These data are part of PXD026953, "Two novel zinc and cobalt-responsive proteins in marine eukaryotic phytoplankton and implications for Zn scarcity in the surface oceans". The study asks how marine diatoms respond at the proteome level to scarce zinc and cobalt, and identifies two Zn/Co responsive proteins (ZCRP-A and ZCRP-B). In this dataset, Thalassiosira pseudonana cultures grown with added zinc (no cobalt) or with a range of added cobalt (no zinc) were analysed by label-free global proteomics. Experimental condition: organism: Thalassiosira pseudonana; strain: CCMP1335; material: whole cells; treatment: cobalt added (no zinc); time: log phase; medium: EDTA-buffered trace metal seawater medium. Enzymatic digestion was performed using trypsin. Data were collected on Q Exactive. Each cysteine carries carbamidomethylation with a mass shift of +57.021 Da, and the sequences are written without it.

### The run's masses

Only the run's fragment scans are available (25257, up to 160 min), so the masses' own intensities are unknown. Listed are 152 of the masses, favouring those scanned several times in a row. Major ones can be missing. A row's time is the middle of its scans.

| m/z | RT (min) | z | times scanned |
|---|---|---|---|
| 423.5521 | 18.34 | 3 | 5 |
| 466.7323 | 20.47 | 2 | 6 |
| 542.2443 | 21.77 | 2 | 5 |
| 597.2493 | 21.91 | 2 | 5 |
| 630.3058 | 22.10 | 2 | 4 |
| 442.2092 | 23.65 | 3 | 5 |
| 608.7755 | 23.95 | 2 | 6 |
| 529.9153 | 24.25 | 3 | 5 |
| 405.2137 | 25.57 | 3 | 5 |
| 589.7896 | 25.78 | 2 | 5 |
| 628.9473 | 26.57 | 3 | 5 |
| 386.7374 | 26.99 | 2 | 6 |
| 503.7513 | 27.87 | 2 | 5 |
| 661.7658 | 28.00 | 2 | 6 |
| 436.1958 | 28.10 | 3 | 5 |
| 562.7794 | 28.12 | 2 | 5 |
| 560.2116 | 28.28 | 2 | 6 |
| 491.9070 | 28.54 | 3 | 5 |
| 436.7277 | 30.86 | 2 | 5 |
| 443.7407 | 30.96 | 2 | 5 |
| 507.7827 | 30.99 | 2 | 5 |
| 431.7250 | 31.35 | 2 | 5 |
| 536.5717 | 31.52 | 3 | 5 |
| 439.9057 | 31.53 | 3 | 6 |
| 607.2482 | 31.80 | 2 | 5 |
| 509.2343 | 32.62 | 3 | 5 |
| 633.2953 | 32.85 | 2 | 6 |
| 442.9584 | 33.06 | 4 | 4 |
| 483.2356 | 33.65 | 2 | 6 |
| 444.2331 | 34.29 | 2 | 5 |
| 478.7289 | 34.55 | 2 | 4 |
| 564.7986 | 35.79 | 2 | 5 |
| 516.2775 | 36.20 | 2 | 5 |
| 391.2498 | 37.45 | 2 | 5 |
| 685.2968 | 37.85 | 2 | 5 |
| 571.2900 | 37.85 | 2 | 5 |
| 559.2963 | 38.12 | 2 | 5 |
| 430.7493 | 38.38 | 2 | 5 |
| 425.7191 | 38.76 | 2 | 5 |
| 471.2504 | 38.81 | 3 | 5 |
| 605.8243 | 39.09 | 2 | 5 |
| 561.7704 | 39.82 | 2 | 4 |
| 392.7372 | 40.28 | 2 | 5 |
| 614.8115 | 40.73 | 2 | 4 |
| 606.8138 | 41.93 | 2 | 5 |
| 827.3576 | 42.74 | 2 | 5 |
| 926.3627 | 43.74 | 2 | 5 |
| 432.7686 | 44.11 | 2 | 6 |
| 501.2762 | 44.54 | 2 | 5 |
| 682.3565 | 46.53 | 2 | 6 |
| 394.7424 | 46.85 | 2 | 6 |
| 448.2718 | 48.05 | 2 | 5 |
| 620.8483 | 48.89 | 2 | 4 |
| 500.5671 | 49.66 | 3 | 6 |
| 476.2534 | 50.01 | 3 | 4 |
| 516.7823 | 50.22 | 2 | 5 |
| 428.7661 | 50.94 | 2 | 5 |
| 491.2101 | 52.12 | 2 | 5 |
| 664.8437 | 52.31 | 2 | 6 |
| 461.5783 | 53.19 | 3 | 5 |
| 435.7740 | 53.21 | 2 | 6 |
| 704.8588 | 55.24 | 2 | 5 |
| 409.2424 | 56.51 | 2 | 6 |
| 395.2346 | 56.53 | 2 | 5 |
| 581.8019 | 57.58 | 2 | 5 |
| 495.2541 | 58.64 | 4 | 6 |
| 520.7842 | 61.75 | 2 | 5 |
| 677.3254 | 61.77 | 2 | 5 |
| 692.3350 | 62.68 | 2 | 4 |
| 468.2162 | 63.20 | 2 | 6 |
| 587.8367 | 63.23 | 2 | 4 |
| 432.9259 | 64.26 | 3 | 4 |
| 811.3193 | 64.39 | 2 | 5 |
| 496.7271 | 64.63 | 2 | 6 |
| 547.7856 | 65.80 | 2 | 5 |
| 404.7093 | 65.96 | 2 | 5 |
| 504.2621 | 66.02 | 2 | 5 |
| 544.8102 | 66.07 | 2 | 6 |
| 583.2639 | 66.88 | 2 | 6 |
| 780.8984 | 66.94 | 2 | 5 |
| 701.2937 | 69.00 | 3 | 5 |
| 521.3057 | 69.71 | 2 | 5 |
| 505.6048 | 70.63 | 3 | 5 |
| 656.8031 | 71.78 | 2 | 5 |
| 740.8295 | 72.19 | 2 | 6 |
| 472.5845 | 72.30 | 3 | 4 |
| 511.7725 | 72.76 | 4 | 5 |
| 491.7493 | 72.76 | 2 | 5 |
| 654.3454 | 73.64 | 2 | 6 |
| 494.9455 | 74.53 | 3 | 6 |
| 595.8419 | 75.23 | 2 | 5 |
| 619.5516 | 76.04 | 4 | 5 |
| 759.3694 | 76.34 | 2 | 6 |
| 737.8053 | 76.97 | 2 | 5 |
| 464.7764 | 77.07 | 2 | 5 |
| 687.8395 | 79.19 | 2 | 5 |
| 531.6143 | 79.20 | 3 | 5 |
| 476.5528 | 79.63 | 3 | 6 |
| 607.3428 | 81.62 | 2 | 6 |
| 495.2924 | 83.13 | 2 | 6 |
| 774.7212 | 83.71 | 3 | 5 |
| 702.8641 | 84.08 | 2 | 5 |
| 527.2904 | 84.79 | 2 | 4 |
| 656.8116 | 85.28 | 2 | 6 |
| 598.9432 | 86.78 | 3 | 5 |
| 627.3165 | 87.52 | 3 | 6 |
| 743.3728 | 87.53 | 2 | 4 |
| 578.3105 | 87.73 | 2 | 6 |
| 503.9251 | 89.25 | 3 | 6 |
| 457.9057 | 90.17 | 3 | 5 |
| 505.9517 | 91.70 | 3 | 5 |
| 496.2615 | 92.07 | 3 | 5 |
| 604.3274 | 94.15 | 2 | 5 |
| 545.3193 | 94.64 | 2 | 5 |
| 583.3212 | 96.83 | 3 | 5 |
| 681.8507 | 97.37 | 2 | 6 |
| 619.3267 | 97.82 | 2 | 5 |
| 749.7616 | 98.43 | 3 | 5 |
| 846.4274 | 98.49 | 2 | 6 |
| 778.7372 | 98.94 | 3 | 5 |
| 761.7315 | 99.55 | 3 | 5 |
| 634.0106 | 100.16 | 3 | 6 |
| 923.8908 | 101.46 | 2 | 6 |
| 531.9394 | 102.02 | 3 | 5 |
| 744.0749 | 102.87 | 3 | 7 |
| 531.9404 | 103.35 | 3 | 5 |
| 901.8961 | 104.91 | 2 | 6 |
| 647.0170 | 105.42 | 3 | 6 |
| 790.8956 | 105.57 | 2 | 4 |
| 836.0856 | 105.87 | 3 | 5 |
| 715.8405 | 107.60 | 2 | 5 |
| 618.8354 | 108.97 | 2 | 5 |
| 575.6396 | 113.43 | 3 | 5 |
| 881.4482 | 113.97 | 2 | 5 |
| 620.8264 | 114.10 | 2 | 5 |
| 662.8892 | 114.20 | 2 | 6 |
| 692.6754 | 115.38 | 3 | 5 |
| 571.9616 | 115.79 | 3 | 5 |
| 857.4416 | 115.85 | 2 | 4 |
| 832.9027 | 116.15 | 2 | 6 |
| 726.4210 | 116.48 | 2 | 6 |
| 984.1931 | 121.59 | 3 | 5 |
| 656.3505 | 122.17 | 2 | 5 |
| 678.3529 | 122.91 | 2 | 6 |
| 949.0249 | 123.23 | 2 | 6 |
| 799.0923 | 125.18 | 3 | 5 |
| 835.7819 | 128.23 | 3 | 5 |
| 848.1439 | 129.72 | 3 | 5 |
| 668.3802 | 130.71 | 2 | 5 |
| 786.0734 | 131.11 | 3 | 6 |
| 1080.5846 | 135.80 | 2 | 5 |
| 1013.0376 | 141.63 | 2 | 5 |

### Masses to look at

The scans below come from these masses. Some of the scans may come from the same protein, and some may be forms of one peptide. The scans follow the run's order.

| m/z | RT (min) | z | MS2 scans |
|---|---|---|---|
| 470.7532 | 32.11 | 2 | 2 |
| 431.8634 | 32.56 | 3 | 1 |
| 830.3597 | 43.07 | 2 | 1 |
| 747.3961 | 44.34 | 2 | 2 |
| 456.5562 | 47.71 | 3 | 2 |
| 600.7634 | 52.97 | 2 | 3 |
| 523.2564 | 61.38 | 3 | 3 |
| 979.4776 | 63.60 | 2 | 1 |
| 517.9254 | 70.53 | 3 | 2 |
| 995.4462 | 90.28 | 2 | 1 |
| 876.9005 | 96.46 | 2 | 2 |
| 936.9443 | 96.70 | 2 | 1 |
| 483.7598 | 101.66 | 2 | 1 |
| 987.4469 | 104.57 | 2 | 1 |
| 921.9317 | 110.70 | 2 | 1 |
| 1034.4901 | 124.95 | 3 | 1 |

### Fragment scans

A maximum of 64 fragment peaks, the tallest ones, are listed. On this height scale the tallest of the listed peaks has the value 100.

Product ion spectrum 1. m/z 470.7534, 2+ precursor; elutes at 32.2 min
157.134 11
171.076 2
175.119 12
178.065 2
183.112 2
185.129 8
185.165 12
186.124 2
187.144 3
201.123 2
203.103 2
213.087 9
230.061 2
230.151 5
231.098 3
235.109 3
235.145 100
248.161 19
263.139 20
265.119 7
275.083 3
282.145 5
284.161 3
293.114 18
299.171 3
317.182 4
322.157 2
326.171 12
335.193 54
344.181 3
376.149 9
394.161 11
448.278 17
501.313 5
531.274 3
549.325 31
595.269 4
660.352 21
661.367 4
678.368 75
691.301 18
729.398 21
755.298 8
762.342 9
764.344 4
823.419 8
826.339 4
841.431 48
Matched peaks:
  248.16 y2 +TK
  335.19 y3 +S
  448.28 y4 +I
  549.33 y5 +T
  678.37 y6 +E
  841.43 y7 +Y
  263.14 b2 +VY
  230.15 y2-H2O
  317.18 y3-H2O
  660.35 y6-H2O
  823.42 y7-H2O
  235.15 a2
  183.11 internal IS-H2O
  201.12 internal IS
  203.10 internal ET-CO
  213.09 internal ET-H2O
  231.10 internal ET
  265.12 internal YE-CO
  293.11 internal YE
  326.17 internal ETI-H2O
  344.18 internal ETI
  376.15 internal YET-H2O
  394.16 internal YET
Peptide matches:
- VYETISTK, 99%
Source protein: DUF7495 domain-containing protein (THAPS_23556, B5YNI6, Thalassiosira pseudonana)

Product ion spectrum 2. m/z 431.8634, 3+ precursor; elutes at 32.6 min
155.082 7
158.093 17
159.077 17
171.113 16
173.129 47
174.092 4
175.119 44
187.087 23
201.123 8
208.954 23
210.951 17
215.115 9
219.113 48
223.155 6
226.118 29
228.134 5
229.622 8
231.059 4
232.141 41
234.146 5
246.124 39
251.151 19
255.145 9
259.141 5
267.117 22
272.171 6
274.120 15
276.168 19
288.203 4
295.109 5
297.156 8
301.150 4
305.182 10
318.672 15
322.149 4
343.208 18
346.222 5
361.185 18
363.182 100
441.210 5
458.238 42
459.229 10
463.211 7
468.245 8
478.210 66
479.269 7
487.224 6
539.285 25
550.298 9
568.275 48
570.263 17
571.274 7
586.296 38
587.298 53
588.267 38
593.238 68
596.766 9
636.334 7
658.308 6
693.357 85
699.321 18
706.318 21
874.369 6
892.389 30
Matched peaks:
  175.12 y1 +R
  232.14 y2 +G
  363.18 y3 +M
  478.21 y4 +D
  593.24 y5 +D
  706.32 y6 +L
  892.39 y8 +GE
  596.77 y11²⁺ +GDK
  159.08 b2 +TG
  459.23 b5 +DKG
  588.27 b6 +E
  158.09 y1-NH3
  215.12 y2-NH3
  874.37 y8-H2O
  441.21 b5-H2O
  301.15 internal GDK
Peptide matches:
- TGDKGELDDMGR, 99%
Source protein: AMP-dependent synthetase/ligase domain-containing protein (THAPSDRAFT_25042, B8CDL6, Thalassiosira pseudonana)

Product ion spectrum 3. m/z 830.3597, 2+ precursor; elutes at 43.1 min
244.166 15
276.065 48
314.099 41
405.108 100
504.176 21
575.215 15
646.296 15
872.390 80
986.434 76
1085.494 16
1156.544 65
Matched peaks:
  244.17 y2 +PK
  646.30 y6
  872.39 y8 +PE
  986.43 y9 +N
  1085.49 y10 +V
  1156.54 y11 +A
  276.07 b2 +DC
  405.11 b3 +E
  504.18 b4 +V
  575.22 b5 +A
Peptide matches:
- DCEVAVNPECAGNPK, 99%
Source protein: Uncharacterized protein (THAPSDRAFT_9268, B8CAU5, Thalassiosira pseudonana)

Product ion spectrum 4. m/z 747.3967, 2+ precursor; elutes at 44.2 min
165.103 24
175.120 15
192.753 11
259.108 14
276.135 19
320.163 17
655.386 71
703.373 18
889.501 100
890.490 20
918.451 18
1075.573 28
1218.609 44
Matched peaks:
  175.12 y1 +R
  655.39 y6
  889.50 y8 +PH
  1075.57 y10 +GE
  320.16 b3 +VGY
  918.45 b9-H2O
Peptide matches:
- VGYVGEPHPGVVQR, 90%
Source protein: AMP-dependent synthetase/ligase domain-containing protein (THAPSDRAFT_25042, B8CDL6, Thalassiosira pseudonana)

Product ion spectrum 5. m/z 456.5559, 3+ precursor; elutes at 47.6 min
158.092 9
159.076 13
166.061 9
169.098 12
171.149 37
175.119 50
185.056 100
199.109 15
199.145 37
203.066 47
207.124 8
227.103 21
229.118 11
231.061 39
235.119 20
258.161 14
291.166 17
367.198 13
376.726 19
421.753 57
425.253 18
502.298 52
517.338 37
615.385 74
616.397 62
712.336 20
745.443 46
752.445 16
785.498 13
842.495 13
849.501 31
Matched peaks:
  175.12 y1 +R
  502.30 y4 +VID
  615.39 y5 +L
  752.45 y6 +H
  376.73 y6²⁺
  849.50 y7 +P
  425.25 y7²⁺
  231.06 b2 +DD
  158.09 y1-NH3
  203.07 a2
Peptide matches:
- DDGGSSPHLVIDR, 99%
Source protein: DUF7495 domain-containing protein (THAPS_23556, B5YNI6, Thalassiosira pseudonana)

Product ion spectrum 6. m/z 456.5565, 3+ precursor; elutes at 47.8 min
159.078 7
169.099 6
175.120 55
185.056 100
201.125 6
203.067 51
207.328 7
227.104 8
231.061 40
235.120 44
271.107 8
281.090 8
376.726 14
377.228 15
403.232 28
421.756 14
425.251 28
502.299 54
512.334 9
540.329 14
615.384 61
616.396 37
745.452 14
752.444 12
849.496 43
Same precursor as scan 5 and at about the same time. The peaks in common include scan 5's b2, y1, y4, y5, y6, y6²⁺, y7 and y7²⁺.
Matched peaks:
  175.12 y1 +R
  403.23 y3 +ID
  502.30 y4 +V
  615.38 y5 +L
  752.44 y6 +H
  376.73 y6²⁺
  849.50 y7 +P
  425.25 y7²⁺
  231.06 b2 +DD
  203.07 a2
  235.12 internal PH
Peptide matches:
- DDGGSSPHLVIDR, 99%
Source protein: DUF7495 domain-containing protein (THAPS_23556, B5YNI6, Thalassiosira pseudonana)

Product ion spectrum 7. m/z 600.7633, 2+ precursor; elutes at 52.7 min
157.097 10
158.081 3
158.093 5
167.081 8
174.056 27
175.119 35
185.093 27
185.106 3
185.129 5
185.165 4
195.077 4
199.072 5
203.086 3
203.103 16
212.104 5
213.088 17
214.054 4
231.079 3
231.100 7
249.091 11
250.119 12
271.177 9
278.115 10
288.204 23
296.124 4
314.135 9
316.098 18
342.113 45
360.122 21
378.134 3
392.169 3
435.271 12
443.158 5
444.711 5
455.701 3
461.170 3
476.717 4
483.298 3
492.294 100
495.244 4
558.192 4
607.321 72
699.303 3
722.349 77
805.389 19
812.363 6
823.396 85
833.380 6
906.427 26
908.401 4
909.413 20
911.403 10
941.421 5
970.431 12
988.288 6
Matched peaks:
  175.12 y1 +R
  288.20 y2 +L
  435.27 y3 +F
  492.29 y4 +G
  607.32 y5 +D
  722.35 y6 +D
  823.40 y7 +T
  970.43 y8 +M(ox)
  231.10 b2 +ET
  378.13 b3 +M(ox)
  158.09 y1-NH3
  271.18 y2-NH3
  805.39 y7-H2O
  906.43 y8-CH4SO
  476.72 y8-H2O²⁺
  213.09 b2-H2O
  314.14 b3-CH4SO
  360.12 b3-H2O
  461.17 b4-H2O
  203.10 a2
  231.08 internal TM(ox)-H2O
  249.09 internal TM(ox)
Peptide matches:
- ETM(ox)TDDGFLR, 99%
Source protein: AMP-dependent synthetase/ligase domain-containing protein (THAPSDRAFT_25042, B8CDL6, Thalassiosira pseudonana)

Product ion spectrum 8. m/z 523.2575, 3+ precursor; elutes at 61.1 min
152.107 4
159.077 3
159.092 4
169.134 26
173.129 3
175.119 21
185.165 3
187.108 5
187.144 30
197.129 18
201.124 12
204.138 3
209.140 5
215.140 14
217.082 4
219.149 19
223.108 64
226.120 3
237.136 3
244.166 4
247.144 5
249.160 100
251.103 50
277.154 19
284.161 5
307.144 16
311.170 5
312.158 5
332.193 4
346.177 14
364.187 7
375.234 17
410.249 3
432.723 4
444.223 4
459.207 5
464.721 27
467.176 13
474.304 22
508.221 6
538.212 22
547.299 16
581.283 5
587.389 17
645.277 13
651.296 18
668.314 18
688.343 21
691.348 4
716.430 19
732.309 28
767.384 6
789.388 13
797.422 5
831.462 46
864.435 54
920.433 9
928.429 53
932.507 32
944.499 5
Matched peaks:
  175.12 y1 +R
  508.22 y4 +GM(ox)E
  645.28 y5 +H
  732.31 y6 +S
  928.43 y8 +PV
  464.72 y8²⁺
  277.15 b2 +YL
  364.19 b3 +S
  444.22 y4-CH4SO
  581.28 y5-CH4SO
  668.31 y6-CH4SO
  767.38 y7-CH4SO
  864.44 y8-CH4SO
  432.72 y8-CH4SO²⁺
  346.18 b3-H2O
  249.16 a2
  284.16 internal PVS
Peptide matches:
- YLSYLPVSHGM(ox)ER, 99%
Source protein: AMP-dependent synthetase/ligase domain-containing protein (THAPSDRAFT_25042, B8CDL6, Thalassiosira pseudonana)

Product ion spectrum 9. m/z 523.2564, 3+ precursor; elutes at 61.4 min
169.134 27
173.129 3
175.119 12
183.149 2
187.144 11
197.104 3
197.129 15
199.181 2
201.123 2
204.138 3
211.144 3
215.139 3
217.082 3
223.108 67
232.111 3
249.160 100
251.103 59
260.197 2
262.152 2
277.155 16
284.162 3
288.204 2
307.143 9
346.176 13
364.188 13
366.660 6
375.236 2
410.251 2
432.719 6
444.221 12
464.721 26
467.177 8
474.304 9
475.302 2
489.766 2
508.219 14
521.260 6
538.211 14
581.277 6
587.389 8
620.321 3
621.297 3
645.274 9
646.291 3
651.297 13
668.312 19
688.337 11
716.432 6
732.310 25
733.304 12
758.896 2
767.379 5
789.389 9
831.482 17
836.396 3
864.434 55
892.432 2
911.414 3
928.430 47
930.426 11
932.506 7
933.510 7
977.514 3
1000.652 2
Same precursor as scan 8 and at about the same time. The peaks in common include that scan's b2, b3, y1, y4, y5, y6, y8 and y8²⁺.
Matched peaks:
  175.12 y1 +R
  508.22 y4 +GM(ox)E
  645.27 y5 +H
  732.31 y6 +S
  366.66 y6²⁺
  928.43 y8 +PV
  464.72 y8²⁺
  521.26 y9²⁺ +L
  277.16 b2 +YL
  364.19 b3 +S
  444.22 y4-CH4SO
  581.28 y5-CH4SO
  668.31 y6-CH4SO
  767.38 y7-CH4SO
  864.43 y8-CH4SO
  911.41 y8-NH3
  432.72 y8-CH4SO²⁺
  977.51 y9-CH4SO
  346.18 b3-H2O
  249.16 a2
  284.16 internal PVS
Peptide matches:
- YLSYLPVSHGM(ox)ER, 99%
Source protein: AMP-dependent synthetase/ligase domain-containing protein (THAPSDRAFT_25042, B8CDL6, Thalassiosira pseudonana)

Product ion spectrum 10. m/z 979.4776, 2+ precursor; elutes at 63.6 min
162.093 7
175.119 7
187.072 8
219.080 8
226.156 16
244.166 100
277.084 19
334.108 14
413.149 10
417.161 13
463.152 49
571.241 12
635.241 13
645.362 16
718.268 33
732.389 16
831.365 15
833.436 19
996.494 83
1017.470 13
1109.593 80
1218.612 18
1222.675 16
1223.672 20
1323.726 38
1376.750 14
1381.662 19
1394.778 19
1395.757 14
Matched peaks:
  244.17 y2 +PK
  645.36 y7
  732.39 y8 +S
  833.44 y9 +T
  996.49 y10 +Y
  1109.59 y11 +I
  1222.68 y12 +I
  1323.73 y13 +T
  1394.78 y14 +A
  417.16 b4
  635.24 b6 +M(ox)A
  226.16 y2-H2O
  1376.75 y14-H2O
  571.24 b6-CH4SO
  718.27 b7-H2O
  831.37 b8-H2O
  187.07 internal GE
  219.08 internal M(ox)A
  277.08 internal EM(ox)
  463.15 internal GEEM(ox)
  1223.67 y12 isotope
Peptide matches:
- TGEEM(ox)ATIIYTSGSTGVPK, 99%
Source protein: AMP-dependent synthetase/ligase domain-containing protein (THAPSDRAFT_25042, B8CDL6, Thalassiosira pseudonana)

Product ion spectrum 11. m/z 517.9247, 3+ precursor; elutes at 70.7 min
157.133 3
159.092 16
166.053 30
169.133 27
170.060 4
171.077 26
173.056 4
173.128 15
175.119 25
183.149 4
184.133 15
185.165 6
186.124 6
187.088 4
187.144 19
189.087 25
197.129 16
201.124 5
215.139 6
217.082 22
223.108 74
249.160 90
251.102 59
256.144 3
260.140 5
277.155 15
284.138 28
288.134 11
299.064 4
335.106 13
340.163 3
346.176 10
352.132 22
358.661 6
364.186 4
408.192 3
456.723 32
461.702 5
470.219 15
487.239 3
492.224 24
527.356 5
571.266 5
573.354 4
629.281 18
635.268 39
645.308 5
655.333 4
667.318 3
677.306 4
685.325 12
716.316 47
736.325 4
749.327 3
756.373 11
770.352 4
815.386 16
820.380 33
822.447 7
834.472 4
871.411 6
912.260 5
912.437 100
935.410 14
Against scan 9, this peptide measures about 16.00 Da lighter. The peaks in common include that scan's b2, b3 and y1. Moved by the same mass, divided by the ion's charge: scan 9's y4 to 492.22, y5 to 629.28, y6 to 716.32, y6²⁺ to 358.66, y8 to 912.44.
Matched peaks:
  175.12 y1 +R
  492.22 y4 +GME
  629.28 y5 +H
  716.32 y6 +S
  358.66 y6²⁺
  815.39 y7 +V
  408.19 y7²⁺
  912.44 y8 +P
  456.72 y8²⁺
  277.16 b2 +YL
  364.19 b3 +S
  346.18 b3-H2O
  249.16 a2
Peptide matches:
- YLSYLPVSHGMER, 99%
Source protein: AMP-dependent synthetase/ligase domain-containing protein (THAPSDRAFT_25042, B8CDL6, Thalassiosira pseudonana)
Probably mixed in: TDGKPWWM(ox) (2+), giving y1 166.05, b2 217.08, y2 352.13, y4 635.27, y6 820.38, b7 871.41, y7 935.41

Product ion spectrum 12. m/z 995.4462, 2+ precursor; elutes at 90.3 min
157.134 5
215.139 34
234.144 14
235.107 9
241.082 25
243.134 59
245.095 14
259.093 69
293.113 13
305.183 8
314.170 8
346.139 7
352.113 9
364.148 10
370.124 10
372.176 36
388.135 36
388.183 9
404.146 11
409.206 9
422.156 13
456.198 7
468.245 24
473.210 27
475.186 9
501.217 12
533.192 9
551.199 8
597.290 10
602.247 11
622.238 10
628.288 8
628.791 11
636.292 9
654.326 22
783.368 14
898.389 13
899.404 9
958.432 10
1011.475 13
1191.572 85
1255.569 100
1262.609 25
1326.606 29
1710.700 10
Matched peaks:
  234.14 y2 +SK
  305.18 y3 +A
  468.25 y4 +Y
  654.33 y5 +W
  783.37 y6 +E
  898.39 y7 +D
  1011.48 y8 +L
  1255.57 y10 +PM(ox)
  628.29 y10²⁺
  1326.61 y11 +A
  243.13 b2 +IE
  372.18 b3 +E
  501.22 b4 +E
  1191.57 y10-CH4SO
  1262.61 y11-CH4SO
  215.14 a2
  235.11 internal YA
  241.08 internal EE-H2O
  245.10 internal PM(ox)
  259.09 internal EE
  293.11 internal EY
  346.14 internal EYA-H2O
  364.15 internal EYA
  370.12 internal EEE-H2O
  388.14 internal EEE
  404.15 internal EEY-H2O
  422.16 internal EEY
  551.20 internal EEEY
  602.25 internal PM(ox)LDE
  628.79 y10²⁺ isotope
Peptide matches:
- IEEEYAPM(ox)LDEWYASK, 99%
Source protein: AMP-dependent synthetase/ligase domain-containing protein (THAPSDRAFT_25042, B8CDL6, Thalassiosira pseudonana)

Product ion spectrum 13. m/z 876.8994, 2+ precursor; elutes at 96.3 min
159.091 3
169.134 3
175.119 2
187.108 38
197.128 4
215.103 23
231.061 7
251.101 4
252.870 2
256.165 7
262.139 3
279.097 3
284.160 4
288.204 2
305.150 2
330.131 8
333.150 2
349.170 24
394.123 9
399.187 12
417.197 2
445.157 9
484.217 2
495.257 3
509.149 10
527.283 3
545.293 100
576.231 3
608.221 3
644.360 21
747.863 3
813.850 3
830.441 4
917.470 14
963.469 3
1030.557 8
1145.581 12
Matched peaks:
  262.14 y2 +DK
  349.17 y3 +S
  545.29 y5 +PV
  644.36 y6 +V
  830.44 y7 +W
  917.47 y8 +S
  1030.56 y9 +L
  1145.58 y10 +D
  215.10 b2 +DV
  330.13 b3 +D
  445.16 b4 +D
  608.22 b5 +Y
  527.28 y5-H2O
  187.11 a2
  169.13 internal VP-CO
  197.13 internal VP
  231.06 internal DD
  251.10 internal DY-CO
  279.10 internal DY
  284.16 internal PVS
  394.12 internal DDY
  399.19 internal PVSD
  509.15 internal DDYD
  159.09 immonium W
Peptide matches:
- DVDDYDLSWVPVSDK, 99%
Source protein: DUF7495 domain-containing protein (THAPS_23556, B5YNI6, Thalassiosira pseudonana)

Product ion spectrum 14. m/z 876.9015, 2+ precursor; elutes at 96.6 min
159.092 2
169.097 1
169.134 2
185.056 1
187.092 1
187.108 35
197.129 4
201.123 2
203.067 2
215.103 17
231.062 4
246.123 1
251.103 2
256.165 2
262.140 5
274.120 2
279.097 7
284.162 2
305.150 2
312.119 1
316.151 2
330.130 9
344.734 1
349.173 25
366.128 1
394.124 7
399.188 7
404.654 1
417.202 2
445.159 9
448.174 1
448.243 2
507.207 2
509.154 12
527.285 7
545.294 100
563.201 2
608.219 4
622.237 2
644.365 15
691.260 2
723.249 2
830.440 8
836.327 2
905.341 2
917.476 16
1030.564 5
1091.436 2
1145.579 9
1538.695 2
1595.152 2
The same precursor as scan 13 and at about the same time. Recurring here: that scan's y2, y3, y5, y6, y7, y8, y9 and y10.
Matched peaks:
  262.14 y2 +DK
  349.17 y3 +S
  448.24 y4 +V
  545.29 y5 +P
  644.37 y6 +V
  830.44 y7 +W
  917.48 y8 +S
  1030.56 y9 +L
  1145.58 y10 +D
  1538.70 y13 +DDY
  215.10 b2 +DV
  330.13 b3 +D
  445.16 b4 +D
  608.22 b5 +Y
  723.25 b6 +D
  836.33 b7 +L
  527.29 y5-H2O
  312.12 b3-H2O
  1091.44 b9-H2O
  187.11 a2
  169.13 internal VP-CO
  185.06 internal SD-H2O
  197.13 internal VP
  201.12 internal LS
  203.07 internal SD
  231.06 internal DD
  246.12 internal SW-CO
  251.10 internal DY-CO
  274.12 internal SW
  279.10 internal DY
  284.16 internal PVS
  316.15 internal DLS
  394.12 internal DDY
  399.19 internal PVSD
  507.21 internal DYDL
  509.15 internal DDYD
  159.09 immonium W
Peptide matches:
- DVDDYDLSWVPVSDK, 99%
Source protein: DUF7495 domain-containing protein (THAPS_23556, B5YNI6, Thalassiosira pseudonana)

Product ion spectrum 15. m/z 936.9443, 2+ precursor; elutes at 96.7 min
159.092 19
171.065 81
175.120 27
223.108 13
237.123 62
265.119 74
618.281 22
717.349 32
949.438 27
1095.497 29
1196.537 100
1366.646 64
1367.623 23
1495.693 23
Matched peaks:
  175.12 y1 +R
  618.28 y5
  717.35 y6 +V
  1095.50 y9 +FCA
  1196.54 y10 +T
  1366.65 y12 +GL
  1495.69 y13 +E
  265.12 b2 +TY
  237.12 a2
Peptide matches:
- TYLEGLTFCAVEQGER, 99%
Source protein: DUF7495 domain-containing protein (THAPS_23556, B5YNI6, Thalassiosira pseudonana)

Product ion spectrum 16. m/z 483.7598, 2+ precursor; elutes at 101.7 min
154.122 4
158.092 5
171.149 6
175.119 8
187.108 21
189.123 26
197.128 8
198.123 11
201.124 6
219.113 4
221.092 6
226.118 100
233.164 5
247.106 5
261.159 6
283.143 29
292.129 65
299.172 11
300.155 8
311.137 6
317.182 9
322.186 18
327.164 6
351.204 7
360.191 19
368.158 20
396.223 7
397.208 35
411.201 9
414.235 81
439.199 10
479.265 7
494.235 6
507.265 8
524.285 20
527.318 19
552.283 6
Matched peaks:
  189.12 y2 +GI
  317.18 y3 +Q
  414.24 y4 +P
  527.32 y5 +L
  292.13 b3 +AGY
  439.20 b4 +F
  552.28 b5 +L
  299.17 y3-H2O
  300.16 y3-NH3
  396.22 y4-H2O
  397.21 y4-NH3
  411.20 a4
  524.29 a5
  198.12 internal PQ-CO
  221.09 internal GY
  226.12 internal PQ
  233.16 internal FL-CO
  261.16 internal FL
  283.14 internal PQG
  311.14 internal YF
  368.16 internal GYF
Peptide matches:
- AGYFLPQGI with an M+1 precursor, 99%
Source protein: Fucoxanthin chl a/c protein, lhca clade (Lhca2, B8BUU4, Thalassiosira pseudonana)

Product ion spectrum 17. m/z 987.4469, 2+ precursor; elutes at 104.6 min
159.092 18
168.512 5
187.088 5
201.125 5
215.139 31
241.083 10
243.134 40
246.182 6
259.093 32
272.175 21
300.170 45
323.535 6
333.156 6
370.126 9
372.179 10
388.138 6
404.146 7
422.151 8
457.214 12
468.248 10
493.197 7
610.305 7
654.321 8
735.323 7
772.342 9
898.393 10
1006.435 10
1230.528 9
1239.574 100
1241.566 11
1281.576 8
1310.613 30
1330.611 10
Compared with scan 12, the neutral mass is about 16.00 Da lighter. Recurring here: that scan's b2, b3, y4, y5 and y7. Moved by the same mass: that scan's y10 to 1239.57, y11 to 1310.61.
Matched peaks:
  468.25 y4
  654.32 y5 +W
  898.39 y7 +DE
  1239.57 y10 +PML
  1310.61 y11 +A
  243.13 b2 +IE
  372.18 b3 +E
  735.32 b6 +EYA
  215.14 a2
  241.08 internal EE-H2O
  259.09 internal EE
  370.13 internal EEE-H2O
  388.14 internal EEE
  457.21 internal PMLD
  493.20 internal EEYA
  159.09 immonium W
Peptide matches:
- IEEEYAPMLDEWYASK, 90%
Source protein: AMP-dependent synthetase/ligase domain-containing protein (THAPSDRAFT_25042, B8CDL6, Thalassiosira pseudonana)

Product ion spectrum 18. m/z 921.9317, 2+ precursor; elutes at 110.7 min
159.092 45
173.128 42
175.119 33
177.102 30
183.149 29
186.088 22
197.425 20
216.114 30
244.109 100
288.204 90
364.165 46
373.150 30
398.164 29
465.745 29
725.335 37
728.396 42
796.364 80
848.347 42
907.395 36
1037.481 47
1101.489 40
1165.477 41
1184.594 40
Matched peaks:
  364.17 y3 +CGK
  725.34 y6 +VDF
  796.36 y7 +A
  1184.59 y10 +FLQ
  244.11 b2 +GW
  373.15 b3 +E
  907.40 y8-NH3
  1101.49 b10-NH3
  216.11 a2
  186.09 internal GQ
  159.09 immonium W
Peptide matches:
- GWEGQTFLQAVDFCGK, 90%
Source protein: DUF7495 domain-containing protein (THAPS_23556, B5YNI6, Thalassiosira pseudonana)

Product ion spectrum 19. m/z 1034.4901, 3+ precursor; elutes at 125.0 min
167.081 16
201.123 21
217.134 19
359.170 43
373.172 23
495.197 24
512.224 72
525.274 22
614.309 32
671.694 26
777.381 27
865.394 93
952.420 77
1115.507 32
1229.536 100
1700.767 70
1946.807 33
Matched peaks:
  865.39 y7
  952.42 y8 +S
  1115.51 y9 +Y
  1229.54 y10 +N
  1700.77 y14
  201.12 b2 +IS
  373.17 b4 +GD
  525.27 b6-H2O
  359.17 internal NPF
  512.22 internal PGGWN
Peptide matches:
- ISGDIGLAYPGGWNPFNINYSPEEYAEK, 90%
Source protein: Fucoxanthin chl a/c protein, lhca clade (Lhca2, B8BUU4, Thalassiosira pseudonana)

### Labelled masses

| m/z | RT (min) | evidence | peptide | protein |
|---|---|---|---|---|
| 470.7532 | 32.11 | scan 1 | VYETISTK | DUF7495 domain-containing protein (B5YNI6) |
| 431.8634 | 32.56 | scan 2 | TGDKGELDDMGR | AMP-dependent synthetase/ligase domain-containing protein (B8CDL6) |
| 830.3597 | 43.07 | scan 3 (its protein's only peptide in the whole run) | DCEVAVNPECAGNPK | Uncharacterized protein (B8CAU5) (rests on one peptide) |
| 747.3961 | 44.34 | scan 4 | VGYVGEPHPGVVQR | AMP-dependent synthetase/ligase domain-containing protein (B8CDL6) |
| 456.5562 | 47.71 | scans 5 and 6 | DDGGSSPHLVIDR | DUF7495 domain-containing protein (B5YNI6) |
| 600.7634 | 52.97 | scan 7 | ETM(ox)TDDGFLR | AMP-dependent synthetase/ligase domain-containing protein (B8CDL6) |
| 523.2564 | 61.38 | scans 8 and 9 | YLSYLPVSHGM(ox)ER | AMP-dependent synthetase/ligase domain-containing protein (B8CDL6) |
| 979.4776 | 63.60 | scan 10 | TGEEM(ox)ATIIYTSGSTGVPK | AMP-dependent synthetase/ligase domain-containing protein (B8CDL6) |
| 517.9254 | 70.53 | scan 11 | YLSYLPVSHGMER | AMP-dependent synthetase/ligase domain-containing protein (B8CDL6) |
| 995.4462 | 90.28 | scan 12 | IEEEYAPM(ox)LDEWYASK | AMP-dependent synthetase/ligase domain-containing protein (B8CDL6) |
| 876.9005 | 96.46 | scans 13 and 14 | DVDDYDLSWVPVSDK | DUF7495 domain-containing protein (B5YNI6) |
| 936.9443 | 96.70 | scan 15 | TYLEGLTFCAVEQGER | DUF7495 domain-containing protein (B5YNI6) |
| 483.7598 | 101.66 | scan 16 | AGYFLPQGI with an M+1 precursor | Lhca2 |
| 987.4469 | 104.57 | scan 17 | IEEEYAPMLDEWYASK | AMP-dependent synthetase/ligase domain-containing protein (B8CDL6) |
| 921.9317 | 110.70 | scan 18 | GWEGQTFLQAVDFCGK | DUF7495 domain-containing protein (B5YNI6) |
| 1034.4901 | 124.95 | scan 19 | ISGDIGLAYPGGWNPFNINYSPEEYAEK | Lhca2 |

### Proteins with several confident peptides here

- Scans 1, 5, 6, 13, 14, 15 and 18: 5 peptides of DUF7495 domain-containing protein (THAPS_23556, B5YNI6, Thalassiosira pseudonana). These scans cover residues 177-189, 500-515, 542-556, 657-664 and 680-695 of its 1276 residues.
- Scans 2, 4, 7, 8, 9, 10, 11, 12 and 17: 6 peptides of AMP-dependent synthetase/ligase domain-containing protein (THAPSDRAFT_25042, B8CDL6, Thalassiosira pseudonana). These scans cover residues 175-193, 221-233, 365-378, 405-426 and 544-559 of its 567 residues.
- Scans 16 and 19: 2 peptides of Fucoxanthin chl a/c protein, lhca clade (Lhca2, B8BUU4, Thalassiosira pseudonana). These scans cover residues 169-196 and 242-250 of its 250 residues.